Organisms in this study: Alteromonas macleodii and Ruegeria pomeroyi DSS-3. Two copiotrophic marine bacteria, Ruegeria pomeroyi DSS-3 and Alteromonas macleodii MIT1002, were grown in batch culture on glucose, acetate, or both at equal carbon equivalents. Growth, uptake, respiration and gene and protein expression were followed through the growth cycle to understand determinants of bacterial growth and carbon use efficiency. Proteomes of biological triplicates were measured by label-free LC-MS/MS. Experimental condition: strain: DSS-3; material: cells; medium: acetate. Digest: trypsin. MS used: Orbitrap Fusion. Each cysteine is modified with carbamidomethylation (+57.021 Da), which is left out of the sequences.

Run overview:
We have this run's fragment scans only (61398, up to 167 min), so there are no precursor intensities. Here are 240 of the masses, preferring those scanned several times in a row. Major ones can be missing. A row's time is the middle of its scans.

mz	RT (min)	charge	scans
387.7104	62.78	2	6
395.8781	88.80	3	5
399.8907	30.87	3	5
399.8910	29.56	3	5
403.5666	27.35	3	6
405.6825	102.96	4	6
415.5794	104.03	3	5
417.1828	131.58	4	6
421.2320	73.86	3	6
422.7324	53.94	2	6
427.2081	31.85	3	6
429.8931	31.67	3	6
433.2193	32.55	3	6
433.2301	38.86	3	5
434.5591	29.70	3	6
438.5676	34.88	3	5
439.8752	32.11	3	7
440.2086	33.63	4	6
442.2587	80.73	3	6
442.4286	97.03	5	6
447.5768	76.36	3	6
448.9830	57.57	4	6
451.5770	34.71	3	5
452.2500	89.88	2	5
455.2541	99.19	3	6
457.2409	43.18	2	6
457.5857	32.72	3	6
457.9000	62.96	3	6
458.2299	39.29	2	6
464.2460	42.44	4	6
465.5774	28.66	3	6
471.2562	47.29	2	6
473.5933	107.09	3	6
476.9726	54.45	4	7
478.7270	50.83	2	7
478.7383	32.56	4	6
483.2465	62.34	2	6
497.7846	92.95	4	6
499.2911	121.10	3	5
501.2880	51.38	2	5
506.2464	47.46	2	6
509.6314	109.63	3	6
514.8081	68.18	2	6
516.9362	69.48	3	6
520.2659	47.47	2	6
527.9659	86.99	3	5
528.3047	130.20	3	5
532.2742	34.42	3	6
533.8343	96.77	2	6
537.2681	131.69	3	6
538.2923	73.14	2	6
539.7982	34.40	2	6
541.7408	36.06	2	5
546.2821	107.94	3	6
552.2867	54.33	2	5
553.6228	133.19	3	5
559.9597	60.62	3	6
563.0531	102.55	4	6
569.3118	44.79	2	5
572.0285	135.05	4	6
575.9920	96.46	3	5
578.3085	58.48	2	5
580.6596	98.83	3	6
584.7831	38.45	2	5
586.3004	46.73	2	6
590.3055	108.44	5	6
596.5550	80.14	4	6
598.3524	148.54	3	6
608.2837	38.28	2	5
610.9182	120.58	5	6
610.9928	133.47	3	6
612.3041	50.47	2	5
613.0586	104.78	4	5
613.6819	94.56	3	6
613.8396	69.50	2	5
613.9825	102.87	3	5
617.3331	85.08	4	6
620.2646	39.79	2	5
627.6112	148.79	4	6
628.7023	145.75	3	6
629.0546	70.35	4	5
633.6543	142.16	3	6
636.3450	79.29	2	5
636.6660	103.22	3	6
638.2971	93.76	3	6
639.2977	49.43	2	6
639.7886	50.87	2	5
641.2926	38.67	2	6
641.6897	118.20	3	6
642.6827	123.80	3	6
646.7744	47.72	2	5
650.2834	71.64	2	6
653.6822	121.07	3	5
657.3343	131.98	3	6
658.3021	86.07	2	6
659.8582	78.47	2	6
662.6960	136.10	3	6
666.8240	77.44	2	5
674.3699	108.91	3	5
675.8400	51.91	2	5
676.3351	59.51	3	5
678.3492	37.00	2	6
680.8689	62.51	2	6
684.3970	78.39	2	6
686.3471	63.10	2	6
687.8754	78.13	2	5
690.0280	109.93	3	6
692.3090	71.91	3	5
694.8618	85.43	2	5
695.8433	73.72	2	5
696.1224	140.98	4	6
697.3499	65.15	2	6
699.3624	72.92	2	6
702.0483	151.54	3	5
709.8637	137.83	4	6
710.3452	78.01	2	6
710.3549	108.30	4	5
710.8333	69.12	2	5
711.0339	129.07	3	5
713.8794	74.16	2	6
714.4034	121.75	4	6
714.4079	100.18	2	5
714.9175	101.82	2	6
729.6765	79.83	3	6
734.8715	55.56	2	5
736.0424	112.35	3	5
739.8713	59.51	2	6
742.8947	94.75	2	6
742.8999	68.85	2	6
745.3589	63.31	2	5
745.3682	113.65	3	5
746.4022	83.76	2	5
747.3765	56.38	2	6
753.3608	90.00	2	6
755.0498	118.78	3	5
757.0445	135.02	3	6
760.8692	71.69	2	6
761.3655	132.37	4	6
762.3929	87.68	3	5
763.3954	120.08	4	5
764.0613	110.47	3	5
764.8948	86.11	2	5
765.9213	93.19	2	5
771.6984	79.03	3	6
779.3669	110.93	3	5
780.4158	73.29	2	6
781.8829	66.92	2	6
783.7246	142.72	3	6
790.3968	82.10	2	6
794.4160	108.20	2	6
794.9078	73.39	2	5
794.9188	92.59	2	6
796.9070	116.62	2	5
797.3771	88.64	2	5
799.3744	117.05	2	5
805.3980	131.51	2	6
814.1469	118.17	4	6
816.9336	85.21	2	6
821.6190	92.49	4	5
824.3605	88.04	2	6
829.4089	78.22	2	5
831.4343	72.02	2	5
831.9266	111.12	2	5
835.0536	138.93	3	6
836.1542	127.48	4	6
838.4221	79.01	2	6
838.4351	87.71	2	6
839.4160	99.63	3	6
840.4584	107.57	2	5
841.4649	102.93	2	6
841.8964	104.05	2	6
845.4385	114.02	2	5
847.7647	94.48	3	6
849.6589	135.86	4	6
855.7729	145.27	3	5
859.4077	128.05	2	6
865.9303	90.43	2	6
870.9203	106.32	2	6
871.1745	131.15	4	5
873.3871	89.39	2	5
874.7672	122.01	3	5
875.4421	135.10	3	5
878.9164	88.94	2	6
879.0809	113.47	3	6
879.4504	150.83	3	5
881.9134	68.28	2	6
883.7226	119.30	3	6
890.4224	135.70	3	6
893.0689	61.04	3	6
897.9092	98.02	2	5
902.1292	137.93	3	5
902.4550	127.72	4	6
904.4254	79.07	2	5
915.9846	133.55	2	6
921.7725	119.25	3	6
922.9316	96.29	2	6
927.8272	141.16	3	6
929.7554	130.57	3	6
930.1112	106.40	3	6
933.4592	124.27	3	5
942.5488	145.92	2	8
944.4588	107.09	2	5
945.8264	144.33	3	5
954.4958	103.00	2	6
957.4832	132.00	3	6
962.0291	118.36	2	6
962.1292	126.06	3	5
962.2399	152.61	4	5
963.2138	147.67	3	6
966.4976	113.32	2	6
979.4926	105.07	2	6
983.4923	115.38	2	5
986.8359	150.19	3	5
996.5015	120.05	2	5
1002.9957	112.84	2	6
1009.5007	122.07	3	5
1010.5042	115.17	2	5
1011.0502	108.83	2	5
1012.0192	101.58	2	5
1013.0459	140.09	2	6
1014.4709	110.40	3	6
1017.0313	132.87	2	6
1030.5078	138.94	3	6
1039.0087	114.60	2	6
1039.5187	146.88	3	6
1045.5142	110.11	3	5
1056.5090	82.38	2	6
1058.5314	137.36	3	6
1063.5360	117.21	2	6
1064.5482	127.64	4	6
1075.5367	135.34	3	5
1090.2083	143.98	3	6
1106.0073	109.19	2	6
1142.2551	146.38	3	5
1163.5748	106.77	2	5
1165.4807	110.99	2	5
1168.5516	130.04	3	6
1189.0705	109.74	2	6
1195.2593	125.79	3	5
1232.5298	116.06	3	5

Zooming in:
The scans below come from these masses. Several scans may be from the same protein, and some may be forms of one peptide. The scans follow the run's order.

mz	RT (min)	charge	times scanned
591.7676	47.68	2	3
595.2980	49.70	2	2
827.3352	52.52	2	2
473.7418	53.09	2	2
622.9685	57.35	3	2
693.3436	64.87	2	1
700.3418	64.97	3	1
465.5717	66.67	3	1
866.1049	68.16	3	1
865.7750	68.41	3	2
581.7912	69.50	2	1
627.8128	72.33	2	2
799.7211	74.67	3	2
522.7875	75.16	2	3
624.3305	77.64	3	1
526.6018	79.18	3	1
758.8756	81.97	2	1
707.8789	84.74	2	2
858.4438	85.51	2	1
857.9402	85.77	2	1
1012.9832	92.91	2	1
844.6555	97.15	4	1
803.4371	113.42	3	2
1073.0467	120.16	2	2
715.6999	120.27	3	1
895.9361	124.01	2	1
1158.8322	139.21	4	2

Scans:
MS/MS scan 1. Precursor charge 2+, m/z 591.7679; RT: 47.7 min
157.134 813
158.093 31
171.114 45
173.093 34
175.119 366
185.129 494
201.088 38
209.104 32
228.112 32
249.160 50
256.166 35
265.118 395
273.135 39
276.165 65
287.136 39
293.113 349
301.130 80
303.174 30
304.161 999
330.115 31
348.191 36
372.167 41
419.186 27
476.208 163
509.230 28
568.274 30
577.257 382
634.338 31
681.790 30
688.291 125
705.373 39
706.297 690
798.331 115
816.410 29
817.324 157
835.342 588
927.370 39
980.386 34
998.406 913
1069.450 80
Potential peptides:
  ALYEETGDER, very high
Protein: Replication protein, putative (SPOA0303, Q5LKS6)
Fragment annotation:
157.134 813 a2
158.093 31 y1-NH3
171.114 45 ?
173.093 34 ?
175.119 366 y1
185.129 494 b2
201.088 38 ?
209.104 32 ?
228.112 32 ?
249.160 50 ?
256.166 35 ?
265.118 395 int(YE-CO)
273.135 39 ?
276.165 65 ?
287.136 39 y2-NH3
293.113 349 int(YE)
301.130 80 ?
303.174 30 ?
304.161 999 y2
330.115 31 ?
348.191 36 b3
372.167 41 ?
419.186 27 y3
476.208 163 y4
509.230 28 ?
568.274 30 ?
577.257 382 y5
634.338 31 ?
681.790 30 ?
688.291 125 y6-H2O
705.373 39 ?
706.297 690 y6
798.331 115 ?
816.410 29 ?
817.324 157 y7-H2O
835.342 588 y7
927.370 39 ?
980.386 34 y8-H2O
998.406 913 y8
1069.450 80 ?
Likely co-fragmented peptide: LAAEDDYETR, 2+, precursor 591.77. Ions: b3 256.166, y2 276.165, y4 568.274, y6 798.331, y7 927.370

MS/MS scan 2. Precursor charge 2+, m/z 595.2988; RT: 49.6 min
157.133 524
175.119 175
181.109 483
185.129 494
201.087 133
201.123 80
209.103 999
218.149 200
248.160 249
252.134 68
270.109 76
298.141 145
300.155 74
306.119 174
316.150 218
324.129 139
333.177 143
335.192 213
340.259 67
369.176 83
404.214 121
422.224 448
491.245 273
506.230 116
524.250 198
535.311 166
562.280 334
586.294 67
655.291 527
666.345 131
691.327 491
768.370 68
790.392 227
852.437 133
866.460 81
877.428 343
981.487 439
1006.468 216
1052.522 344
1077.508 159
Potential peptides:
  HADSLMISSTK, very high
Protein: Nodulation protein E (SPO1932, Q5LS38)
Fragment annotation:
157.133 524 ?
175.119 175 ?
181.109 483 a2
185.129 494 ?
201.087 133 ?
201.123 80 int(SL)
209.103 999 b2
218.149 200 ?
248.160 249 y2
252.134 68 ?
270.109 76 ?
298.141 145 int(DSL-H2O)
300.155 74 ?
306.119 174 b3-H2O
316.150 218 int(DSL)
324.129 139 b3
333.177 143 ?
335.192 213 y3
340.259 67 ?
369.176 83 ?
404.214 121 y4-H2O
422.224 448 y4
491.245 273 y9++
506.230 116 b5-H2O
524.250 198 b5
535.311 166 y5
562.280 334 ?
586.294 67 precursor-H2O++
655.291 527 b6
666.345 131 y6
691.327 491 ?
768.370 68 b7
790.392 227 ?
852.437 133 ?
866.460 81 y8
877.428 343 ?
981.487 439 y9
1006.468 216 ?
1052.522 344 y10
1077.508 159 ?
Likely co-fragmented peptide: LAESVEASADAK, 2+, precursor 595.80. Ions: b2 185.129, y2 218.149, y3 333.177, y6 562.280, y7 691.327, y8 790.392, y9 877.428, y10 1006.468, y11 1077.508

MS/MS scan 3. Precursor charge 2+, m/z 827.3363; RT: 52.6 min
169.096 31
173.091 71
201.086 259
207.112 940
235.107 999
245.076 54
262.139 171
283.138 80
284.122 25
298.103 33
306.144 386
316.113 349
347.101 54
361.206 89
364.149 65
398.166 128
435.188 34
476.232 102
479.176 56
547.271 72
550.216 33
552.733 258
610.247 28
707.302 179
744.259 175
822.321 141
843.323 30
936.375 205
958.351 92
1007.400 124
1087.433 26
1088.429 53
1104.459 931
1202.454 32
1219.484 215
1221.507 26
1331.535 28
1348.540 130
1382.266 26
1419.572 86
Potential peptides:
  AYAEDPANDCADVDK, very high
Protein: Replication protein, putative (SPOA0303, Q5LKS6)
Fragment annotation:
169.096 31 int(PA)
173.091 71 int(AE-CO)
201.086 259 int(AE)
207.112 940 a2
235.107 999 b2
245.076 54 int(ED)
262.139 171 y2
283.138 80 int(PAN)
284.122 25 int(DPA)
298.103 33 int(AED-H2O)
306.144 386 b3
316.113 349 int(AED)
347.101 54 int(DCA)
361.206 89 y3
364.149 65 int(YAE)
398.166 128 int(DPAN)
435.188 34 b4
476.232 102 y4
479.176 56 int(YAED)
547.271 72 y5
550.216 33 b5
552.733 258 y10++
610.247 28 y11++
707.302 179 y6
744.259 175 ?
822.321 141 y7
843.323 30 ?
936.375 205 y8
958.351 92 ?
1007.400 124 y9
1087.433 26 y10-NH3
1088.429 53 ?
1104.459 931 y10
1202.454 32 y11-NH3
1219.484 215 y11
1221.507 26 ?
1331.535 28 ?
1348.540 130 y12
1382.266 26 ?
1419.572 86 y13

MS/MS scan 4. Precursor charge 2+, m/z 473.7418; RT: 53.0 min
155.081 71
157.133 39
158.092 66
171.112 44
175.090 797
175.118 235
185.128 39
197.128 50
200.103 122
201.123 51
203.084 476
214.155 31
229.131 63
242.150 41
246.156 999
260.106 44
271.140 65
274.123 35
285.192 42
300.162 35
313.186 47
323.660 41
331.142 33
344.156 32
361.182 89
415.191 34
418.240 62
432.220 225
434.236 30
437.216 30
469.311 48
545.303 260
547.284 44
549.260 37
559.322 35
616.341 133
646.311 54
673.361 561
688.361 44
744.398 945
Potential peptides:
  AMAGALADAR, very high
Protein: Nodulation protein E (SPO1932, Q5LS38)
Fragment annotation:
155.081 71 ?
157.133 39 int(AL-CO)
158.092 66 y1-NH3
171.112 44 ?
175.090 797 a2
175.118 235 y1
185.128 39 int(AL)
197.128 50 ?
200.103 122 int(AGA)
201.123 51 ?
203.084 476 b2
214.155 31 ?
229.131 63 y2-NH3
242.150 41 int(GAL)
246.156 999 y2
260.106 44 int(MAG)
271.140 65 ?
274.123 35 b3
285.192 42 ?
300.162 35 y6-NH3++
313.186 47 int(AGAL)
323.660 41 ?
331.142 33 b4
344.156 32 y3-NH3
361.182 89 y3
415.191 34 y4-NH3
418.240 62 ?
432.220 225 y4
434.236 30 ?
437.216 30 ?
469.311 48 ?
545.303 260 y5
547.284 44 ?
549.260 37 ?
559.322 35 ?
616.341 133 y6
646.311 54 ?
673.361 561 y7
688.361 44 ?
744.398 945 y8

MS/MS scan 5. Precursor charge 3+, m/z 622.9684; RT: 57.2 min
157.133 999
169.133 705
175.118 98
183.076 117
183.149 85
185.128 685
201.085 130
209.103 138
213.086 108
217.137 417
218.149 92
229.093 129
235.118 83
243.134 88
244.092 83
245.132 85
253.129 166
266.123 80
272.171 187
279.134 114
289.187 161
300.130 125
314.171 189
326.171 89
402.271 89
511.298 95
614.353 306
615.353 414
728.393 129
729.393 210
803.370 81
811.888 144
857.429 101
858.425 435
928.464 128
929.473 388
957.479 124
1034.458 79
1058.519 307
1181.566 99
Potential peptides:
  LMNNAAASHVSMEHNLK, high
Protein: Nodulation protein E (SPO1932, Q5LS38)
Fragment annotation:
157.133 999 ?
169.133 705 ?
175.118 98 ?
183.076 117 ?
183.149 85 ?
185.128 685 ?
201.085 130 ?
209.103 138 ?
213.086 108 ?
217.137 417 a2
218.149 92 ?
229.093 129 ?
235.118 83 ?
243.134 88 ?
244.092 83 ?
245.132 85 b2
253.129 166 ?
266.123 80 ?
272.171 187 ?
279.134 114 ?
289.187 161 ?
300.130 125 ?
314.171 189 ?
326.171 89 ?
402.271 89 ?
511.298 95 y4
614.353 306 ?
615.353 414 ?
728.393 129 ?
729.393 210 ?
803.370 81 y15-NH3++
811.888 144 y15++
857.429 101 ?
858.425 435 ?
928.464 128 ?
929.473 388 ?
957.479 124 y8
1034.458 79 ?
1058.519 307 ?
1181.566 99 y10

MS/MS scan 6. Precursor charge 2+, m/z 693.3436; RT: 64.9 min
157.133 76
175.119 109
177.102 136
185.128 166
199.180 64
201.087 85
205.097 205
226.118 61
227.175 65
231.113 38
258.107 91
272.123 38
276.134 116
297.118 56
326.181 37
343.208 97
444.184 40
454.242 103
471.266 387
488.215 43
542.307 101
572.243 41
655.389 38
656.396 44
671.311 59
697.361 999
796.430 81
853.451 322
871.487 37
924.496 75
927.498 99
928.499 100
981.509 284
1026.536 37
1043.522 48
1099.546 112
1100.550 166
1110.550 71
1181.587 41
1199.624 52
Potential peptides:
  GFAEGAGVPEPQAR, very high
Protein: Replication protein, putative (SPOA0303, Q5LKS6)
Fragment annotation:
157.133 76 ?
175.119 109 y1
177.102 136 a2
185.128 166 ?
199.180 64 ?
201.087 85 int(AE)
205.097 205 b2
226.118 61 int(PQ)
227.175 65 ?
231.113 38 ?
258.107 91 int(AEG)
272.123 38 ?
276.134 116 b3
297.118 56 ?
326.181 37 ?
343.208 97 ?
444.184 40 b5-H2O
454.242 103 y4-NH3
471.266 387 y4
488.215 43 ?
542.307 101 ?
572.243 41 b7-H2O
655.389 38 ?
656.396 44 ?
671.311 59 b8-H2O
697.361 999 y6
796.430 81 y7
853.451 322 y8
871.487 37 ?
924.496 75 y9
927.498 99 ?
928.499 100 ?
981.509 284 y10
1026.536 37 ?
1043.522 48 ?
1099.546 112 ?
1100.550 166 ?
1110.550 71 y11
1181.587 41 y12
1199.624 52 ?
Likely co-fragmented peptide: LAVGDGGGTLAGAPAR, 2+, precursor 691.87. Ions: b2 185.128, y3 343.208, y6 542.307, y7 655.389, y11 927.498, y13 1099.546

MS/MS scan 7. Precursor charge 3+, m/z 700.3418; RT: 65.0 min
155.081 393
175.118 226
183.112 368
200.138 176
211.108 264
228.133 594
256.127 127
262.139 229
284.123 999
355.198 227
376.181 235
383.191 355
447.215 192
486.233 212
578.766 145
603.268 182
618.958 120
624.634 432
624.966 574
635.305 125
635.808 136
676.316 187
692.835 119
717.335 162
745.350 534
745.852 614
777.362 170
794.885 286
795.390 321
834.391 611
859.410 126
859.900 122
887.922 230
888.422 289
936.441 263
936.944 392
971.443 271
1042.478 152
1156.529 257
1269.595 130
Potential peptides:
  INPGEVGYINAHGTGTAANDK, very high
Protein: Nodulation protein E (SPO1932, Q5LS38)
Fragment annotation:
155.081 393 int(PG)
175.118 226 ?
183.112 368 ?
200.138 176 a2
211.108 264 b2-NH3
228.133 594 b2
256.127 127 ?
262.139 229 y2
284.123 999 int(PGE)
355.198 227 ?
376.181 235 y3
383.191 355 int(PGEV)
447.215 192 y4
486.233 212 y10++
578.766 145 y12++
603.268 182 ?
618.958 120 ?
624.634 432 y19+++
624.966 574 y19+++ isotope
635.305 125 y13++
635.808 136 y13++ isotope
676.316 187 y7
692.835 119 ?
717.335 162 ?
745.350 534 y15++
745.852 614 y15++ isotope
777.362 170 y8
794.885 286 y16++
795.390 321 y16++ isotope
834.391 611 y9
859.410 126 y17++
859.900 122 ?
887.922 230 y18++
888.422 289 y18++ isotope
936.441 263 y19++
936.944 392 y19++ isotope
971.443 271 y10
1042.478 152 y11
1156.529 257 y12
1269.595 130 y13

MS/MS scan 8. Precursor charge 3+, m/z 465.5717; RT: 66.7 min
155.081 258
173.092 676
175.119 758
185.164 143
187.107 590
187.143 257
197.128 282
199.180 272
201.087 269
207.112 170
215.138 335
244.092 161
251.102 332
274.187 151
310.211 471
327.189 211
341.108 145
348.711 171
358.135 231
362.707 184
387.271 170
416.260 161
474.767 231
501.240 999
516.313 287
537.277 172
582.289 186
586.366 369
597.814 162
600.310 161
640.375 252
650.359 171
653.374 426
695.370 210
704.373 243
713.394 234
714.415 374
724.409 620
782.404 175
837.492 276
Potential peptides:
  AENDQLAHELVR, very high
Protein: Replication protein, putative (SPOA0303, Q5LKS6)
Fragment annotation:
155.081 258 ?
173.092 676 a2
175.119 758 y1
185.164 143 ?
187.107 590 ?
187.143 257 ?
197.128 282 ?
199.180 272 ?
201.087 269 b2
207.112 170 ?
215.138 335 ?
244.092 161 ?
251.102 332 ?
274.187 151 y2
310.211 471 ?
327.189 211 y5++
341.108 145 ?
348.711 171 ?
358.135 231 int(NDQ)
362.707 184 y6++
387.271 170 y3
416.260 161 ?
474.767 231 y8-NH3++
501.240 999 ?
516.313 287 y4
537.277 172 ?
582.289 186 ?
586.366 369 ?
597.814 162 y10++
600.310 161 ?
640.375 252 ?
650.359 171 ?
653.374 426 y5
695.370 210 ?
704.373 243 ?
713.394 234 ?
714.415 374 ?
724.409 620 y6
782.404 175 ?
837.492 276 y7

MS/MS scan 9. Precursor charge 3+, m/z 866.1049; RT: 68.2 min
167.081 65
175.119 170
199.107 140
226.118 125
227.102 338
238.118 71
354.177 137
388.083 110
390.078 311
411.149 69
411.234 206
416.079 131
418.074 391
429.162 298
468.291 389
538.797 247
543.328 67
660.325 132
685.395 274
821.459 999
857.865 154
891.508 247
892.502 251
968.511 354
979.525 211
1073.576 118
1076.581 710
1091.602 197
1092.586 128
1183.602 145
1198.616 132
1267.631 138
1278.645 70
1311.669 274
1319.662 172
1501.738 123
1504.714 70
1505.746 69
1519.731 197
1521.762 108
Potential peptides:
  EAPEVLRPAQPESDPSAPQQPPVR via the M+1 peak, moderate
  EAPEVLRPAQ[+0.9840]PESDPSAPQQPPVR, very low
The 1 Da shift has two readings: isotope or deamidation.
Protein: LysM domain protein (SPO2336, Q5LQZ6)
Fragment annotation (top candidate):
167.081 65 ?
175.119 170 y1
199.107 140 int(PE-CO)
226.118 125 int(QP)
227.102 338 int(PE)
238.118 71 ?
354.177 137 int(PQQ)
388.083 110 ?
390.078 311 ?
411.149 69 ?
411.234 206 y7++
416.079 131 ?
418.074 391 ?
429.162 298 int(PESD)
468.291 389 y4
538.797 247 y10++
543.328 67 ?
660.325 132 ?
685.395 274 ?
821.459 999 y7
857.865 154 ?
891.508 247 ?
892.502 251 b8
968.511 354 ?
979.525 211 y9
1073.576 118 b10-H2O
1076.581 710 y10
1091.602 197 ?
1092.586 128 ?
1183.602 145 ?
1198.616 132 ?
1267.631 138 ?
1278.645 70 y12
1311.669 274 ?
1319.662 172 ?
1501.738 123 b14-H2O
1504.714 70 y14
1505.746 69 ?
1519.731 197 b14
1521.762 108 ?

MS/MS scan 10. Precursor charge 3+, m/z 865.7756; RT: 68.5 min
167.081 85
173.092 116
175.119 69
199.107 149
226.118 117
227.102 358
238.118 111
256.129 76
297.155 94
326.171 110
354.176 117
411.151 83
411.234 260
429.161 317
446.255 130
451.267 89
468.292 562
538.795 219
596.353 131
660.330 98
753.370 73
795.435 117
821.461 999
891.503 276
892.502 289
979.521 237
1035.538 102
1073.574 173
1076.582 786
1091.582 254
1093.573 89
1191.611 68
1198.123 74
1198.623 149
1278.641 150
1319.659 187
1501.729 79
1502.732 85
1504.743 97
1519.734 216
Potential peptides:
  EAPEVLRPAQPESDPSAPQQPPVR, very high
Protein: LysM domain protein (SPO2336, Q5LQZ6)
Fragment annotation:
167.081 85 ?
173.092 116 a2
175.119 69 y1
199.107 149 int(PE-CO)
226.118 117 int(QP)
227.102 358 int(PE)
238.118 111 int(PSA-H2O)
256.129 76 int(PSA)
297.155 94 int(PAQ)
326.171 110 int(PEV)
354.176 117 int(PQQ)
411.151 83 ?
411.234 260 y7++
429.161 317 int(PESD)
446.255 130 ?
451.267 89 y4-NH3
468.292 562 y4
538.795 219 y10++
596.353 131 y5
660.330 98 ?
753.370 73 ?
795.435 117 b7
821.461 999 y7
891.503 276 ?
892.502 289 ?
979.521 237 y9
1035.538 102 y19++
1073.574 173 b10-H2O
1076.582 786 y10
1091.582 254 b10
1093.573 89 ?
1191.611 68 y11
1198.123 74 y22++
1198.623 149 y22++ isotope
1278.641 150 y12
1319.659 187 ?
1501.729 79 b14-H2O
1502.732 85 b14-H2O isotope
1504.743 97 y14
1519.734 216 b14

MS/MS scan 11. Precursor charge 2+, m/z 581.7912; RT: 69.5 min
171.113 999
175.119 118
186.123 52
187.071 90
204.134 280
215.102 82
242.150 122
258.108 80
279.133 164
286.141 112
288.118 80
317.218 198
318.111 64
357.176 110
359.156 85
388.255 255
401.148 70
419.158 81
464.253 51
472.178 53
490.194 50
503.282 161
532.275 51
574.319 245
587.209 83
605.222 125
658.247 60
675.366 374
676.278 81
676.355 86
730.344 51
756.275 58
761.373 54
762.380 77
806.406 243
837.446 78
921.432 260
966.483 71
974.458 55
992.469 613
Potential peptides:
  AVADMTADALGK, very high
Protein: LysM domain protein (SPO2336, Q5LQZ6)
Fragment annotation:
171.113 999 b2
175.119 118 ?
186.123 52 y2-H2O
187.071 90 int(AD)
204.134 280 y2
215.102 82 ?
242.150 122 b3
258.108 80 int(ADA)
279.133 164 ?
286.141 112 int(VAD)
288.118 80 int(TAD)
317.218 198 y3
318.111 64 int(ADM)
357.176 110 b4
359.156 85 int(TADA)
388.255 255 y4
401.148 70 ?
419.158 81 int(ADMT)
464.253 51 ?
472.178 53 ?
490.194 50 ?
503.282 161 y5
532.275 51 ?
574.319 245 y6
587.209 83 ?
605.222 125 ?
658.247 60 ?
675.366 374 y7
676.278 81 ?
676.355 86 ?
730.344 51 ?
756.275 58 ?
761.373 54 ?
762.380 77 ?
806.406 243 y8
837.446 78 ?
921.432 260 y9
966.483 71 ?
974.458 55 y10-H2O
992.469 613 y10

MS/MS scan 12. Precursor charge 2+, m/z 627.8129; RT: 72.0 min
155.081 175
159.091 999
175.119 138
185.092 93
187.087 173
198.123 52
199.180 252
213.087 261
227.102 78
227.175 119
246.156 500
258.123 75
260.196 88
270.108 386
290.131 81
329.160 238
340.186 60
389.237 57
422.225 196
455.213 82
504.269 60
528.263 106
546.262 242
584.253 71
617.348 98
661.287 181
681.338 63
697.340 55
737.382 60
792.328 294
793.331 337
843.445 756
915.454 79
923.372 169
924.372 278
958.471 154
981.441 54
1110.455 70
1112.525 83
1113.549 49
Potential peptides:
  AAGPDPELDELK, very high
Protein: Replication protein, putative (SPOA0303, Q5LKS6)
Fragment annotation:
155.081 175 ?
159.091 999 ?
175.119 138 ?
185.092 93 ?
187.087 173 ?
198.123 52 ?
199.180 252 ?
213.087 261 ?
227.102 78 ?
227.175 119 ?
246.156 500 ?
258.123 75 ?
260.196 88 y2
270.108 386 int(GPD)
290.131 81 ?
329.160 238 ?
340.186 60 int(PEL)
389.237 57 y3
422.225 196 y7++
455.213 82 int(DPEL)
504.269 60 y4
528.263 106 y9++
546.262 242 ?
584.253 71 int(PELDE)
617.348 98 y5
661.287 181 ?
681.338 63 ?
697.340 55 int(PELDEL)
737.382 60 ?
792.328 294 ?
793.331 337 ?
843.445 756 y7
915.454 79 ?
923.372 169 ?
924.372 278 ?
958.471 154 y8
981.441 54 ?
1110.455 70 ?
1112.525 83 ?
1113.549 49 ?

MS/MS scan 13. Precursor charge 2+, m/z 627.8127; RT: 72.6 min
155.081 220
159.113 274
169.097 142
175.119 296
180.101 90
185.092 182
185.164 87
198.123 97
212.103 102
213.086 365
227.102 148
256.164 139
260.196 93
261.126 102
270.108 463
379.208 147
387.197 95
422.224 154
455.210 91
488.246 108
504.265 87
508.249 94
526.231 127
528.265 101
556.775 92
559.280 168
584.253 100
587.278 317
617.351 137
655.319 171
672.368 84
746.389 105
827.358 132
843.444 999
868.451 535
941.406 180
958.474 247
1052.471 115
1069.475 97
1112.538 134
Same precursor as scan 12. Shared peaks include that scan's y2, y4, y5, y7, y7++, y8 and y9++.
Potential peptides:
  AAGPDPELDELK, very high
Protein: Replication protein, putative (SPOA0303, Q5LKS6)
Fragment annotation:
155.081 220 ?
159.113 274 ?
169.097 142 ?
175.119 296 ?
180.101 90 ?
185.092 182 ?
185.164 87 ?
198.123 97 ?
212.103 102 ?
213.086 365 ?
227.102 148 ?
256.164 139 ?
260.196 93 y2
261.126 102 ?
270.108 463 int(GPD)
379.208 147 ?
387.197 95 ?
422.224 154 y7++
455.210 91 int(DPEL)
488.246 108 ?
504.265 87 y4
508.249 94 ?
526.231 127 ?
528.265 101 y9++
556.775 92 y10++
559.280 168 ?
584.253 100 int(PELDE)
587.278 317 ?
617.351 137 y5
655.319 171 ?
672.368 84 ?
746.389 105 y6
827.358 132 ?
843.444 999 y7
868.451 535 ?
941.406 180 ?
958.474 247 y8
1052.471 115 ?
1069.475 97 ?
1112.538 134 y10
Likely co-fragmented peptide: SVQNGDFEGFR, 2+, precursor 628.29. Ions: y1 175.119, y3 379.208, y4 508.249, y5 655.319, y8 941.406

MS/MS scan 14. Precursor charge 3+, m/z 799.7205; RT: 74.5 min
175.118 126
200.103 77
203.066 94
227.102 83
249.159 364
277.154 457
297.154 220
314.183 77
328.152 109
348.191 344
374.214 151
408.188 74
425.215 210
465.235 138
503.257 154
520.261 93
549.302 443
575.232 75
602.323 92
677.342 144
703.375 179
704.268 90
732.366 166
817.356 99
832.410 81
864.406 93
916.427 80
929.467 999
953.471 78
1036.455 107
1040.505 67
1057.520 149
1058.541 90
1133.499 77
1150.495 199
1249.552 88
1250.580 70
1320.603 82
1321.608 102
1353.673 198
Potential peptides:
  SDESGVELVQPAQQPETVEAQR, very high
Protein: LysM domain protein (SPO2336, Q5LQZ6)
Fragment annotation:
175.118 126 y1
200.103 77 int(AQ)
203.066 94 b2
227.102 83 int(PE)
249.159 364 ?
277.154 457 ?
297.154 220 int(QPA)
314.183 77 ?
328.152 109 int(PET)
348.191 344 ?
374.214 151 y3
408.188 74 ?
425.215 210 int(QPAQ)
465.235 138 y8++
503.257 154 y4
520.261 93 y9-H2O++
549.302 443 ?
575.232 75 b6
602.323 92 y5
677.342 144 y12++
703.375 179 y6
704.268 90 b7
732.366 166 y13-H2O++
817.356 99 b8
832.410 81 y7
864.406 93 ?
916.427 80 b9
929.467 999 y8
953.471 78 ?
1036.455 107 ?
1040.505 67 y9-NH3
1057.520 149 y9
1058.541 90 ?
1133.499 77 ?
1150.495 199 ?
1249.552 88 ?
1250.580 70 ?
1320.603 82 ?
1321.608 102 ?
1353.673 198 y12

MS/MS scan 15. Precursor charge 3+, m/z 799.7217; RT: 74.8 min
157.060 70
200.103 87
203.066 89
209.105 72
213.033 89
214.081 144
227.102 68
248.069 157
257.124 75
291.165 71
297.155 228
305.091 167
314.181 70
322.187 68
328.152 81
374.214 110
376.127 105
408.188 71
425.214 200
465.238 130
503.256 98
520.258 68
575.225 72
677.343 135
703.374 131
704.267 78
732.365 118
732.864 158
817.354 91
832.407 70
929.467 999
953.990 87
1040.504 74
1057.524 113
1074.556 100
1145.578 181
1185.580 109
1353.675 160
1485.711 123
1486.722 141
The same precursor as scan 14 and at about the same time. The peaks in common include scan 14's y4, y6, y7, y8, y8++, y9, y12 and y12++.
Potential peptides:
  SDESGVELVQPAQQPETVEAQR, very high
Protein: LysM domain protein (SPO2336, Q5LQZ6)
Fragment annotation:
157.060 70 ?
200.103 87 int(AQ)
203.066 89 b2
209.105 72 ?
213.033 89 ?
214.081 144 ?
227.102 68 int(PE)
248.069 157 ?
257.124 75 int(QQ)
291.165 71 ?
297.155 228 int(QPA)
305.091 167 ?
314.181 70 ?
322.187 68 ?
328.152 81 int(PET)
374.214 110 y3
376.127 105 ?
408.188 71 ?
425.214 200 int(QPAQ)
465.238 130 y8++
503.256 98 y4
520.258 68 y9-H2O++
575.225 72 b6
677.343 135 y12++
703.374 131 y6
704.267 78 b7
732.365 118 y13-H2O++
732.864 158 y13-NH3++
817.354 91 b8
832.407 70 y7
929.467 999 y8
953.990 87 ?
1040.504 74 y9-NH3
1057.524 113 y9
1074.556 100 ?
1145.578 181 ?
1185.580 109 y10
1353.675 160 y12
1485.711 123 ?
1486.722 141 ?
Likely co-fragmented peptide: SCGALVIAHPQDPGLSEGAAATSGK, 3+, precursor 798.73. Ions: b2 248.069, y3 291.165, b3 305.091, b4 376.127, y13 1145.578, y16 1485.711

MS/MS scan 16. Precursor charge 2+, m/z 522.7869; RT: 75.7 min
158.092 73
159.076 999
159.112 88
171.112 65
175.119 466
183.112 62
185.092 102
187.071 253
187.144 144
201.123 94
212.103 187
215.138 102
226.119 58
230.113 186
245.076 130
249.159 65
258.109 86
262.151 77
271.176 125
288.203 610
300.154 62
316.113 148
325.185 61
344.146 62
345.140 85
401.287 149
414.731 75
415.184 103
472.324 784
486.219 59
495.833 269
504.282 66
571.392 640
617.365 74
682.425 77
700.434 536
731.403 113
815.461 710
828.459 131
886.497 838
Potential peptides:
  SAADEVAILR, very high
Protein: Replication protein, putative (SPOA0303, Q5LKS6)
Fragment annotation:
158.092 73 y1-NH3
159.076 999 b2
159.112 88 ?
171.112 65 int(VA)
175.119 466 y1
183.112 62 ?
185.092 102 ?
187.071 253 int(AD)
187.144 144 ?
201.123 94 ?
212.103 187 b3-H2O
215.138 102 ?
226.119 58 ?
230.113 186 b3
245.076 130 int(DE)
249.159 65 ?
258.109 86 int(AAD)
262.151 77 ?
271.176 125 y2-NH3
288.203 610 y2
300.154 62 int(EVA)
316.113 148 int(ADE)
325.185 61 ?
344.146 62 int(DEV)
345.140 85 b4
401.287 149 y3
414.731 75 ?
415.184 103 int(ADEV)
472.324 784 y4
486.219 59 ?
495.833 269 ?
504.282 66 ?
571.392 640 y5
617.365 74 ?
682.425 77 y6-H2O
700.434 536 y6
731.403 113 ?
815.461 710 y7
828.459 131 ?
886.497 838 y8

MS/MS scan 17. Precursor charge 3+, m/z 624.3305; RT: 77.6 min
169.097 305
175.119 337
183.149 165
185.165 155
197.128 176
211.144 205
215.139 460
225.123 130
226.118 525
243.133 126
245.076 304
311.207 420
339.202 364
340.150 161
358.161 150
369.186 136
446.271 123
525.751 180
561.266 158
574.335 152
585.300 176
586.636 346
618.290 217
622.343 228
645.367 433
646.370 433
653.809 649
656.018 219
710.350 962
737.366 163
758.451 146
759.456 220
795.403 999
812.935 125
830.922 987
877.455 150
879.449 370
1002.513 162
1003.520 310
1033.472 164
Potential peptides:
  IPAGILANAPTDDQYRR, very high
Protein: Replication protein, putative (SPOA0303, Q5LKS6)
Fragment annotation:
169.097 305 int(PA)
175.119 337 y1
183.149 165 a2
185.165 155 ?
197.128 176 ?
211.144 205 b2
215.139 460 ?
225.123 130 ?
226.118 525 int(PAG)
243.133 126 ?
245.076 304 ?
311.207 420 a4
339.202 364 b4
340.150 161 ?
358.161 150 ?
369.186 136 y5++
446.271 123 ?
525.751 180 y8++
561.266 158 y9++
574.335 152 ?
585.300 176 ?
586.636 346 y16+++
618.290 217 y10++
622.343 228 y4
645.367 433 ?
646.370 433 ?
653.809 649 y11++
656.018 219 ?
710.350 962 y12++
737.366 163 y5
758.451 146 ?
759.456 220 ?
795.403 999 y14++
812.935 125 ?
830.922 987 y15++
877.455 150 ?
879.449 370 y16++
1002.513 162 ?
1003.520 310 ?
1033.472 164 y8-NH3
Likely co-fragmented peptide: ELDELAQTVAR, 2+, precursor 622.83. Ions: b2 243.133, b3 358.161, y4 446.271, y6 645.367, y7 758.451, y9 1002.513

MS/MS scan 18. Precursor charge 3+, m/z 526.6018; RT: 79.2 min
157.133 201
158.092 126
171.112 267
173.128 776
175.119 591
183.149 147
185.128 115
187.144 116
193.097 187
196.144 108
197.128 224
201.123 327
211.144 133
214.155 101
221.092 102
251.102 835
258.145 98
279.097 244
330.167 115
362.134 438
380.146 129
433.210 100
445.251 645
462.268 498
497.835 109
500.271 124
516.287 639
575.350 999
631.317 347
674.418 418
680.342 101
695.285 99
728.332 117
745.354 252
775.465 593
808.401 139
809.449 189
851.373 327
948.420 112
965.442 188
Potential peptides:
  VALDTIGYNDAGNVR, very high
Protein: LysM domain protein (SPO2336, Q5LQZ6)
Fragment annotation:
157.133 201 ?
158.092 126 y1-NH3
171.112 267 b2
173.128 776 ?
175.119 591 y1
183.149 147 ?
185.128 115 ?
187.144 116 ?
193.097 187 ?
196.144 108 ?
197.128 224 ?
201.123 327 ?
211.144 133 ?
214.155 101 ?
221.092 102 ?
251.102 835 ?
258.145 98 ?
279.097 244 ?
330.167 115 int(LDT)
362.134 438 ?
380.146 129 ?
433.210 100 ?
445.251 645 y4
462.268 498 ?
497.835 109 ?
500.271 124 b5
516.287 639 y5
575.350 999 ?
631.317 347 y6
674.418 418 ?
680.342 101 ?
695.285 99 ?
728.332 117 y7-NH3
745.354 252 y7
775.465 593 ?
808.401 139 ?
809.449 189 ?
851.373 327 ?
948.420 112 y9-NH3
965.442 188 y9

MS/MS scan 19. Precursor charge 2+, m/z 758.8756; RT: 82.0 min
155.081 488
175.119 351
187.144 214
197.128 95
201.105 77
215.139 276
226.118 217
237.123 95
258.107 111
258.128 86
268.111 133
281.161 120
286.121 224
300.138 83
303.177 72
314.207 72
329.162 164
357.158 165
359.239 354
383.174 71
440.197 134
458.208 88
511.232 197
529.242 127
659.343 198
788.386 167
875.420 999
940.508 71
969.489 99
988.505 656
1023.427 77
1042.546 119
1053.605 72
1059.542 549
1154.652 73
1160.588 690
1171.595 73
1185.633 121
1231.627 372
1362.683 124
Potential peptides:
  GPMATAISENADALR, very high
Protein: Replication protein, putative (SPOA0303, Q5LKS6)
Fragment annotation:
155.081 488 b2
175.119 351 y1
187.144 214 ?
197.128 95 ?
201.105 77 ?
215.139 276 ?
226.118 217 ?
237.123 95 ?
258.107 111 int(ADA)
258.128 86 a3
268.111 133 b3-H2O
281.161 120 ?
286.121 224 b3
300.138 83 int(PMA)
303.177 72 ?
314.207 72 ?
329.162 164 a4
357.158 165 b4
359.239 354 y3
383.174 71 ?
440.197 134 b5-H2O
458.208 88 b5
511.232 197 b6-H2O
529.242 127 b6
659.343 198 y6
788.386 167 y7
875.420 999 y8
940.508 71 ?
969.489 99 ?
988.505 656 y9
1023.427 77 ?
1042.546 119 ?
1053.605 72 ?
1059.542 549 y10
1154.652 73 ?
1160.588 690 y11
1171.595 73 ?
1185.633 121 ?
1231.627 372 y12
1362.683 124 ?

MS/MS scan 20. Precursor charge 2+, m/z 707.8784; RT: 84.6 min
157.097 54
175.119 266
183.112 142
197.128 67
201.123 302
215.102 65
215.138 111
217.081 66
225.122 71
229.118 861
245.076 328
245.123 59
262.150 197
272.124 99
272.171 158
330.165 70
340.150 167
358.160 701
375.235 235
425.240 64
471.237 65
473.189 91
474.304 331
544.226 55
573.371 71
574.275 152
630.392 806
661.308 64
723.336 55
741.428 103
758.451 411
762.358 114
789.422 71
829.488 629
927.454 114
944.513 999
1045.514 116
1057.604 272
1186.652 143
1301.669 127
Potential peptides:
  LDELDAQGVVLSR, very high
Protein: LysM domain protein (SPO2336, Q5LQZ6)
Fragment annotation:
157.097 54 int(GV)
175.119 266 y1
183.112 142 ?
197.128 67 ?
201.123 302 a2
215.102 65 ?
215.138 111 ?
217.081 66 int(DE-CO)
225.122 71 ?
229.118 861 b2
245.076 328 int(DE)
245.123 59 y2-NH3
262.150 197 y2
272.124 99 ?
272.171 158 ?
330.165 70 a3
340.150 167 b3-H2O
358.160 701 b3
375.235 235 y3
425.240 64 ?
471.237 65 ?
473.189 91 int(DELD)
474.304 331 y4
544.226 55 ?
573.371 71 y5
574.275 152 ?
630.392 806 y6
661.308 64 ?
723.336 55 ?
741.428 103 y7-NH3
758.451 411 y7
762.358 114 ?
789.422 71 ?
829.488 629 y8
927.454 114 ?
944.513 999 y9
1045.514 116 ?
1057.604 272 y10
1186.652 143 y11
1301.669 127 y12

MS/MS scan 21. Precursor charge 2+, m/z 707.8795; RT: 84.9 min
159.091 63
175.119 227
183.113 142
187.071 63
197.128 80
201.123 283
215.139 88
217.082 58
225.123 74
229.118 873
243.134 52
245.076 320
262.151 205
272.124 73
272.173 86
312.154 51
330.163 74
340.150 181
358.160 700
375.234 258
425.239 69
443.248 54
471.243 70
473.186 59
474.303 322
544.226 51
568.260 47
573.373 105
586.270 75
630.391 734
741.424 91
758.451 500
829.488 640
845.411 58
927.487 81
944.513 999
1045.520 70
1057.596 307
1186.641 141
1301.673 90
Same precursor as scan 20 and at about the same time. The peaks in common include scan 20's y5, y6, y7, y8, y9, y10, y11 and y12.
Potential peptides:
  LDELDAQGVVLSR, very high
Protein: LysM domain protein (SPO2336, Q5LQZ6)
Fragment annotation:
159.091 63 ?
175.119 227 y1
183.113 142 ?
187.071 63 int(DA)
197.128 80 ?
201.123 283 a2
215.139 88 int(EL-CO)
217.082 58 int(DE-CO)
225.123 74 int(EL-H2O)
229.118 873 b2
243.134 52 int(EL)
245.076 320 int(DE)
262.151 205 y2
272.124 73 ?
272.173 86 ?
312.154 51 ?
330.163 74 a3
340.150 181 b3-H2O
358.160 700 b3
375.234 258 y3
425.239 69 ?
443.248 54 a4
471.243 70 b4
473.186 59 int(DELD)
474.303 322 y4
544.226 51 ?
568.260 47 b5-H2O
573.373 105 y5
586.270 75 b5
630.391 734 y6
741.424 91 y7-NH3
758.451 500 y7
829.488 640 y8
845.411 58 ?
927.487 81 y9-NH3
944.513 999 y9
1045.520 70 ?
1057.596 307 y10
1186.641 141 y11
1301.673 90 y12

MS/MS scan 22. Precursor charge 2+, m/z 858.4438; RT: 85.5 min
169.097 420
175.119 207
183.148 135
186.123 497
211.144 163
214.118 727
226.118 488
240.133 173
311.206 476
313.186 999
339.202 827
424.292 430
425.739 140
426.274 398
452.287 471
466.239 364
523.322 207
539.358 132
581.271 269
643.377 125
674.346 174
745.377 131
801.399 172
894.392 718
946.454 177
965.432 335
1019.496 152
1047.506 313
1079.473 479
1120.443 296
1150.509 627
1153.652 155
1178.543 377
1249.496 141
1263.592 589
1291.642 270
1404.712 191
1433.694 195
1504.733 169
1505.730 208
Potential peptides:
  IPAGILANAPTDDQYR via the M+1 peak, very high
Protein: Replication protein, putative (SPOA0303, Q5LKS6)
Fragment annotation:
169.097 420 int(PA)
175.119 207 y1
183.148 135 a2
186.123 497 ?
211.144 163 b2
214.118 727 ?
226.118 488 int(PAG)
240.133 173 ?
311.206 476 a4
313.186 999 ?
339.202 827 b4
424.292 430 a5
425.739 140 ?
426.274 398 ?
452.287 471 b5
466.239 364 y3
523.322 207 int(PAGILA)
539.358 132 ?
581.271 269 y4
643.377 125 ?
674.346 174 ?
745.377 131 ?
801.399 172 y15++
894.392 718 y7
946.454 177 ?
965.432 335 y8
1019.496 152 ?
1047.506 313 ?
1079.473 479 y9
1120.443 296 ?
1150.509 627 y10
1153.652 155 ?
1178.543 377 ?
1249.496 141 ?
1263.592 589 y11
1291.642 270 ?
1404.712 191 ?
1433.694 195 y13
1504.733 169 y14
1505.730 208 y14 isotope

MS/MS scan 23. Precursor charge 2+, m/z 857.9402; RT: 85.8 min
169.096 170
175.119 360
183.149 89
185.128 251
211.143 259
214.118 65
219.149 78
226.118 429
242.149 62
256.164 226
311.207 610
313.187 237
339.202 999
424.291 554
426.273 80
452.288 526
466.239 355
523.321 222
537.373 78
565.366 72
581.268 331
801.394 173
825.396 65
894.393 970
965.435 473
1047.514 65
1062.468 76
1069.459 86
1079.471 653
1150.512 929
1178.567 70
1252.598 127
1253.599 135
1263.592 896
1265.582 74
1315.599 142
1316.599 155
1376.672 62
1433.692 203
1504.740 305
Against scan 17, the neutral mass is about 156.10 Da lighter. Recurring here: scan 17's b2, b4 and y1. Shifted by that mass, divided by the ion's charge: scan 17's y4 to 466.239 (y3 here), y5 to 581.268 (y4 here), y16++ to 801.394 (y15++ here).
Potential peptides:
  IPAGILANAPTDDQYR, very high
Protein: Replication protein, putative (SPOA0303, Q5LKS6)
Fragment annotation:
169.096 170 int(PA)
175.119 360 y1
183.149 89 a2
185.128 251 int(LA)
211.143 259 b2
214.118 65 ?
219.149 78 ?
226.118 429 int(PAG)
242.149 62 int(AGI)
256.164 226 ?
311.207 610 a4
313.187 237 ?
339.202 999 b4
424.291 554 a5
426.273 80 ?
452.288 526 b5
466.239 355 y3
523.321 222 int(PAGILA)
537.373 78 a6
565.366 72 b6
581.268 331 y4
801.394 173 y15++
825.396 65 ?
894.393 970 y7
965.435 473 y8
1047.514 65 ?
1062.468 76 ?
1069.459 86 ?
1079.471 653 y9
1150.512 929 y10
1178.567 70 ?
1252.598 127 ?
1253.599 135 ?
1263.592 896 y11
1265.582 74 ?
1315.599 142 ?
1316.599 155 ?
1376.672 62 y12
1433.692 203 y13
1504.740 305 y14

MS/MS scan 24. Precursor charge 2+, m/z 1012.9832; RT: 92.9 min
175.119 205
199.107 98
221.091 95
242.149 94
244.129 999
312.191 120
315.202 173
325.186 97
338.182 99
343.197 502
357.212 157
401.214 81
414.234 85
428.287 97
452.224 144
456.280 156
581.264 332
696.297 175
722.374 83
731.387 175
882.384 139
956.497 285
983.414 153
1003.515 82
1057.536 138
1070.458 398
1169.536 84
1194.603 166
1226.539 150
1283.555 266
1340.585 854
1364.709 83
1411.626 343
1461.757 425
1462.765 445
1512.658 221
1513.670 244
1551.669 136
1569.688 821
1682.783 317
Potential peptides:
  SGVVLGTAGGGVSTWDENYR, very high
Protein: Nodulation protein E (SPO1932, Q5LS38)
Fragment annotation:
175.119 205 y1
199.107 98 ?
221.091 95 ?
242.149 94 ?
244.129 999 b3
312.191 120 ?
315.202 173 a4
325.186 97 b4-H2O
338.182 99 y2
343.197 502 b4
357.212 157 ?
401.214 81 ?
414.234 85 ?
428.287 97 a5
452.224 144 y3
456.280 156 b5
581.264 332 y4
696.297 175 y5
722.374 83 ?
731.387 175 ?
882.384 139 y6
956.497 285 ?
983.414 153 y7
1003.515 82 ?
1057.536 138 ?
1070.458 398 y8
1169.536 84 y9
1194.603 166 ?
1226.539 150 y10
1283.555 266 y11
1340.585 854 y12
1364.709 83 ?
1411.626 343 y13
1461.757 425 ?
1462.765 445 ?
1512.658 221 y14
1513.670 244 y14 isotope
1551.669 136 y15-H2O
1569.688 821 y15
1682.783 317 y16
Likely co-fragmented peptide: GYIQTPGIHTPEQVAAWR, 2+, precursor 1012.52. Ions: b2 221.091, y8 956.497, y9 1057.536, y10 1194.603, y12 1364.709, y13 1461.757

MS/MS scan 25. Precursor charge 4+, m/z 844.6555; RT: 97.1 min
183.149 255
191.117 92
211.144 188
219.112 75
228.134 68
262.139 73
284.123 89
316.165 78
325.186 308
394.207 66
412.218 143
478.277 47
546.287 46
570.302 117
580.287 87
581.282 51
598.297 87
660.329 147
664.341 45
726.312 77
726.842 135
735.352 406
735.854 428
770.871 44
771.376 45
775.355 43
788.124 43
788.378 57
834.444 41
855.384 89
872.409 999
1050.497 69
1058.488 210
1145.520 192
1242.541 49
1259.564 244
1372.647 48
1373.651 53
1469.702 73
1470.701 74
Potential peptides:
  INPGEVGYINAHGTGTAANDKTECAAVADVFGR, low
Protein: Nodulation protein E (SPO1932, Q5LS38), if the peptide is right
Fragment annotation:
183.149 255 ?
191.117 92 ?
211.144 188 ?
219.112 75 ?
228.134 68 b2
262.139 73 ?
284.123 89 ?
316.165 78 ?
325.186 308 b3
394.207 66 ?
412.218 143 ?
478.277 47 y4
546.287 46 ?
570.302 117 ?
580.287 87 ?
581.282 51 ?
598.297 87 ?
660.329 147 ?
664.341 45 y6
726.312 77 ?
726.842 135 ?
735.352 406 ?
735.854 428 ?
770.871 44 ?
771.376 45 ?
775.355 43 ?
788.124 43 ?
788.378 57 ?
834.444 41 y8
855.384 89 ?
872.409 999 ?
1050.497 69 ?
1058.488 210 ?
1145.520 192 ?
1242.541 49 ?
1259.564 244 ?
1372.647 48 ?
1373.651 53 ?
1469.702 73 ?
1470.701 74 ?
Likely co-fragmented peptide: FAPLNSWPDNGNLDK, 2+, precursor 844.41. Ions: b2 219.112, y2 262.139, b3 316.165, y5 546.287, y6 660.329, y7 775.355, y8 872.409, y9 1058.488, y10 1145.520, y11 1259.564, y12 1372.647, y13 1469.702

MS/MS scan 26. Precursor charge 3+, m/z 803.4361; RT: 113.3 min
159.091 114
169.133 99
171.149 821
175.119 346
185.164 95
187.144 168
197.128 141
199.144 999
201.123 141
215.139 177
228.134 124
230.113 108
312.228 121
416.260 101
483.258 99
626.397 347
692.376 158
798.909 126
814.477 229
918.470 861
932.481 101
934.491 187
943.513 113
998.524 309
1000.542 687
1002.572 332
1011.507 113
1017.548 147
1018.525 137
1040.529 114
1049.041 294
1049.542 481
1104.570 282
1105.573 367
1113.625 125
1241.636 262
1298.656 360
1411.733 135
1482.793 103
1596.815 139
Potential peptides:
  VVITGAGTINALGHSVPETLTAMR, very high
Protein: Nodulation protein E (SPO1932, Q5LS38)
Fragment annotation:
159.091 114 ?
169.133 99 int(VP-CO)
171.149 821 a2
175.119 346 y1
185.164 95 ?
187.144 168 int(IT-CO)
197.128 141 int(VP)
199.144 999 b2
201.123 141 ?
215.139 177 int(IT)
228.134 124 int(IN)
230.113 108 int(TGA)
312.228 121 b3
416.260 101 ?
483.258 99 ?
626.397 347 ?
692.376 158 y6
798.909 126 y15++
814.477 229 ?
918.470 861 y8
932.481 101 ?
934.491 187 y18++
943.513 113 ?
998.524 309 y20++
1000.542 687 ?
1002.572 332 ?
1011.507 113 ?
1017.548 147 y9
1018.525 137 ?
1040.529 114 y21-NH3++
1049.041 294 y21++
1049.542 481 y21++ isotope
1104.570 282 y10
1105.573 367 y22++
1113.625 125 ?
1241.636 262 y11
1298.656 360 y12
1411.733 135 y13
1482.793 103 ?
1596.815 139 y15

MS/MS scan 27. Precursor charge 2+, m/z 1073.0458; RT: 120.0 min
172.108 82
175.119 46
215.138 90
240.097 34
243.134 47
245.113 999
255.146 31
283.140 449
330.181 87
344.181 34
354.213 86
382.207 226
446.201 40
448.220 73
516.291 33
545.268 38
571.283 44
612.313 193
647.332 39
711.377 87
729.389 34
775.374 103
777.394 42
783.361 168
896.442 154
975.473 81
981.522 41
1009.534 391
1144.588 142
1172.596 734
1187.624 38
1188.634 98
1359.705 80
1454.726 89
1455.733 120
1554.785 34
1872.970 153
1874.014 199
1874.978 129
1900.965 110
Potential peptides:
  DAIRDPDLIYPGQVFTVPE, very high
Protein: LysM domain protein (SPO2336, Q5LQZ6)
Fragment annotation:
172.108 82 ?
175.119 46 ?
215.138 90 ?
240.097 34 ?
243.134 47 ?
245.113 999 y2
255.146 31 ?
283.140 449 int(PGQ)
330.181 87 ?
344.181 34 y3
354.213 86 ?
382.207 226 int(PGQV)
446.201 40 int(YPGQ)
448.220 73 ?
516.291 33 ?
545.268 38 ?
571.283 44 b5
612.313 193 ?
647.332 39 ?
711.377 87 ?
729.389 34 ?
775.374 103 ?
777.394 42 b14++
783.361 168 b7
896.442 154 b8
975.473 81 ?
981.522 41 ?
1009.534 391 b9
1144.588 142 ?
1172.596 734 b10
1187.624 38 ?
1188.634 98 ?
1359.705 80 ?
1454.726 89 b13
1455.733 120 b13 isotope
1554.785 34 ?
1872.970 153 a17
1874.014 199 ?
1874.978 129 ?
1900.965 110 b17

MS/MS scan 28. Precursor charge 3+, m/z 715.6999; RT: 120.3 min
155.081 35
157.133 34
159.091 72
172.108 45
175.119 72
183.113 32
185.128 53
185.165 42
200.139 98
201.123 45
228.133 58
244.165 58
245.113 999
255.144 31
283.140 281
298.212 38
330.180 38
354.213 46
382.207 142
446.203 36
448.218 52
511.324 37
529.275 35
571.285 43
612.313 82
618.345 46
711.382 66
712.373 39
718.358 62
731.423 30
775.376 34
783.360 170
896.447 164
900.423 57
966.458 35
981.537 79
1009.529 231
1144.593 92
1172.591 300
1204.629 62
Same neutral mass as scan 27, at another charge and at about the same time. Recurring here: scan 27's b5, b7, b8, b9, b10 and y2.
Potential peptides:
  DAIRDPDLIYPGQVFTVPE, high
Protein: LysM domain protein (SPO2336, Q5LQZ6)
Fragment annotation:
155.081 35 int(PG)
157.133 34 int(AI-CO)
159.091 72 ?
172.108 45 ?
175.119 72 ?
183.113 32 int(TV-H2O)
185.128 53 int(AI)
185.165 42 ?
200.139 98 int(QV-CO)
201.123 45 int(TV)
228.133 58 int(QV)
244.165 58 ?
245.113 999 y2
255.144 31 ?
283.140 281 int(PGQ)
298.212 38 ?
330.180 38 ?
354.213 46 ?
382.207 142 int(PGQV)
446.203 36 int(YPGQ)
448.218 52 ?
511.324 37 ?
529.275 35 int(PGQVF)
571.285 43 b5
612.313 82 ?
618.345 46 ?
711.382 66 ?
712.373 39 ?
718.358 62 ?
731.423 30 ?
775.376 34 ?
783.360 170 b7
896.447 164 b8
900.423 57 ?
966.458 35 ?
981.537 79 a9
1009.529 231 b9
1144.593 92 a10
1172.591 300 b10
1204.629 62 ?

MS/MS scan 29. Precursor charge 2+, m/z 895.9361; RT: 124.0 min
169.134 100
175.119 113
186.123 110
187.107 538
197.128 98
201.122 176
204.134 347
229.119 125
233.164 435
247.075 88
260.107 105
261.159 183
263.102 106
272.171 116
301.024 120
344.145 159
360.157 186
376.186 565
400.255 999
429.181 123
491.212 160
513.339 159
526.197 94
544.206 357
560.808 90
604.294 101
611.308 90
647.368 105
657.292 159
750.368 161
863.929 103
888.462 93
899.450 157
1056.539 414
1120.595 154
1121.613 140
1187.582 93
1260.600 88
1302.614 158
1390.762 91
Potential peptides:
  IFDIDMPAMEDIPVGK, very high
Protein: Replication protein, putative (SPOA0303, Q5LKS6)
Fragment annotation:
169.134 100 int(PV-CO)
175.119 113 ?
186.123 110 y2-H2O
187.107 538 y2-NH3
197.128 98 int(PV)
201.122 176 int(DI-CO)
204.134 347 y2
229.119 125 int(DI)
233.164 435 a2
247.075 88 int(DM)
260.107 105 ?
261.159 183 b2
263.102 106 int(FD)
272.171 116 ?
301.024 120 ?
344.145 159 int(DID)
360.157 186 int(IDM)
376.186 565 b3
400.255 999 y4
429.181 123 int(PAME)
491.212 160 int(FDID)
513.339 159 y5
526.197 94 ?
544.206 357 int(PAMED)
560.808 90 ?
604.294 101 b5
611.308 90 ?
647.368 105 ?
657.292 159 int(PAMEDI)
750.368 161 ?
863.929 103 ?
888.462 93 ?
899.450 157 ?
1056.539 414 y10
1120.595 154 ?
1121.613 140 ?
1187.582 93 y11
1260.600 88 ?
1302.614 158 y12
1390.762 91 ?

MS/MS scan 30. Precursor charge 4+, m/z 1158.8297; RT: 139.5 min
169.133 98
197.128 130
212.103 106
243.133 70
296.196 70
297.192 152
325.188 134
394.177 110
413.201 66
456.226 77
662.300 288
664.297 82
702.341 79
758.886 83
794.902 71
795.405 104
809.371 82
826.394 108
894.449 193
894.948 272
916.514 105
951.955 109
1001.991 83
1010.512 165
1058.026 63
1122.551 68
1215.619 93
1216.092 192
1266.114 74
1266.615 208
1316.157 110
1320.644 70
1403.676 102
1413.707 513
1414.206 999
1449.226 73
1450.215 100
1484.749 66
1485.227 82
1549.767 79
Potential peptides: no peptide assigned

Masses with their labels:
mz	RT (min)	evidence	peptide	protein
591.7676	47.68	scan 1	ALYEETGDER	Replication protein, putative (Q5LKS6)
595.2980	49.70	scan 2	HADSLMISSTK	Nodulation protein E (Q5LS38)
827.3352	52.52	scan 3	AYAEDPANDCADVDK	Replication protein, putative (Q5LKS6)
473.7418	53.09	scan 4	AMAGALADAR	Nodulation protein E (Q5LS38)
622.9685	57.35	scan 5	LMNNAAASHVSMEHNLK	Nodulation protein E (Q5LS38)
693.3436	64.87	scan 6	GFAEGAGVPEPQAR	Replication protein, putative (Q5LKS6)
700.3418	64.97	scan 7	INPGEVGYINAHGTGTAANDK	Nodulation protein E (Q5LS38)
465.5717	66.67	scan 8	AENDQLAHELVR	Replication protein, putative (Q5LKS6)
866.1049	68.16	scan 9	EAPEVLRPAQPESDPSAPQQPPVR via the M+1 peak (uncertain)	LysM domain protein (Q5LQZ6)
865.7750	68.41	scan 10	EAPEVLRPAQPESDPSAPQQPPVR	LysM domain protein (Q5LQZ6)
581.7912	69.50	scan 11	AVADMTADALGK	LysM domain protein (Q5LQZ6)
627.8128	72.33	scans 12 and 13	AAGPDPELDELK	Replication protein, putative (Q5LKS6)
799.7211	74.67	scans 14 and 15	SDESGVELVQPAQQPETVEAQR	LysM domain protein (Q5LQZ6)
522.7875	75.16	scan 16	SAADEVAILR	Replication protein, putative (Q5LKS6)
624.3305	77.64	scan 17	IPAGILANAPTDDQYRR	Replication protein, putative (Q5LKS6)
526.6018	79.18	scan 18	VALDTIGYNDAGNVR	LysM domain protein (Q5LQZ6)
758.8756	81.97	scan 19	GPMATAISENADALR	Replication protein, putative (Q5LKS6)
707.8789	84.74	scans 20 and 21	LDELDAQGVVLSR	LysM domain protein (Q5LQZ6)
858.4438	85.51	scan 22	IPAGILANAPTDDQYR via the M+1 peak	Replication protein, putative (Q5LKS6)
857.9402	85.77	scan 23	IPAGILANAPTDDQYR	Replication protein, putative (Q5LKS6)
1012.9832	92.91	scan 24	SGVVLGTAGGGVSTWDENYR	Nodulation protein E (Q5LS38)
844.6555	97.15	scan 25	INPGEVGYINAHGTGTAANDKTECAAVADVFGR (uncertain)	Nodulation protein E (Q5LS38), if the peptide is right
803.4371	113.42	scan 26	VVITGAGTINALGHSVPETLTAMR	Nodulation protein E (Q5LS38)
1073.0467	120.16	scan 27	DAIRDPDLIYPGQVFTVPE	LysM domain protein (Q5LQZ6)
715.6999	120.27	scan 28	DAIRDPDLIYPGQVFTVPE	LysM domain protein (Q5LQZ6)
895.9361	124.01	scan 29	IFDIDMPAMEDIPVGK	Replication protein, putative (Q5LKS6)
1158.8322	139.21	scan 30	not assigned	-

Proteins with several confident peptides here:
- Scans 1, 3, 6, 8, 12, 13, 16, 17, 19, 22, 23 and 29: 10 peptides of Replication protein, putative (SPOA0303, Q5LKS6). These scans cover residues 7-22, 34-48, 59-70, 96-107, 143-152, 156-172, 194-208 and 278-301 of its 365 residues.
- Scans 2, 4, 5, 7, 24 and 26: 6 peptides of Nodulation protein E (SPO1932, Q5LS38). These scans cover residues 4-27, 99-118, 136-152, 273-303 and 316-326 of its 402 residues. Scan 25 may belong here too.
- Scans 9, 10, 11, 14, 15, 18, 20, 21, 27 and 28: 6 peptides of LysM domain protein (SPO2336, Q5LQZ6). These scans cover residues 375-411, 430-441, 458-470, 478-501 and 534-552 of its 552 residues.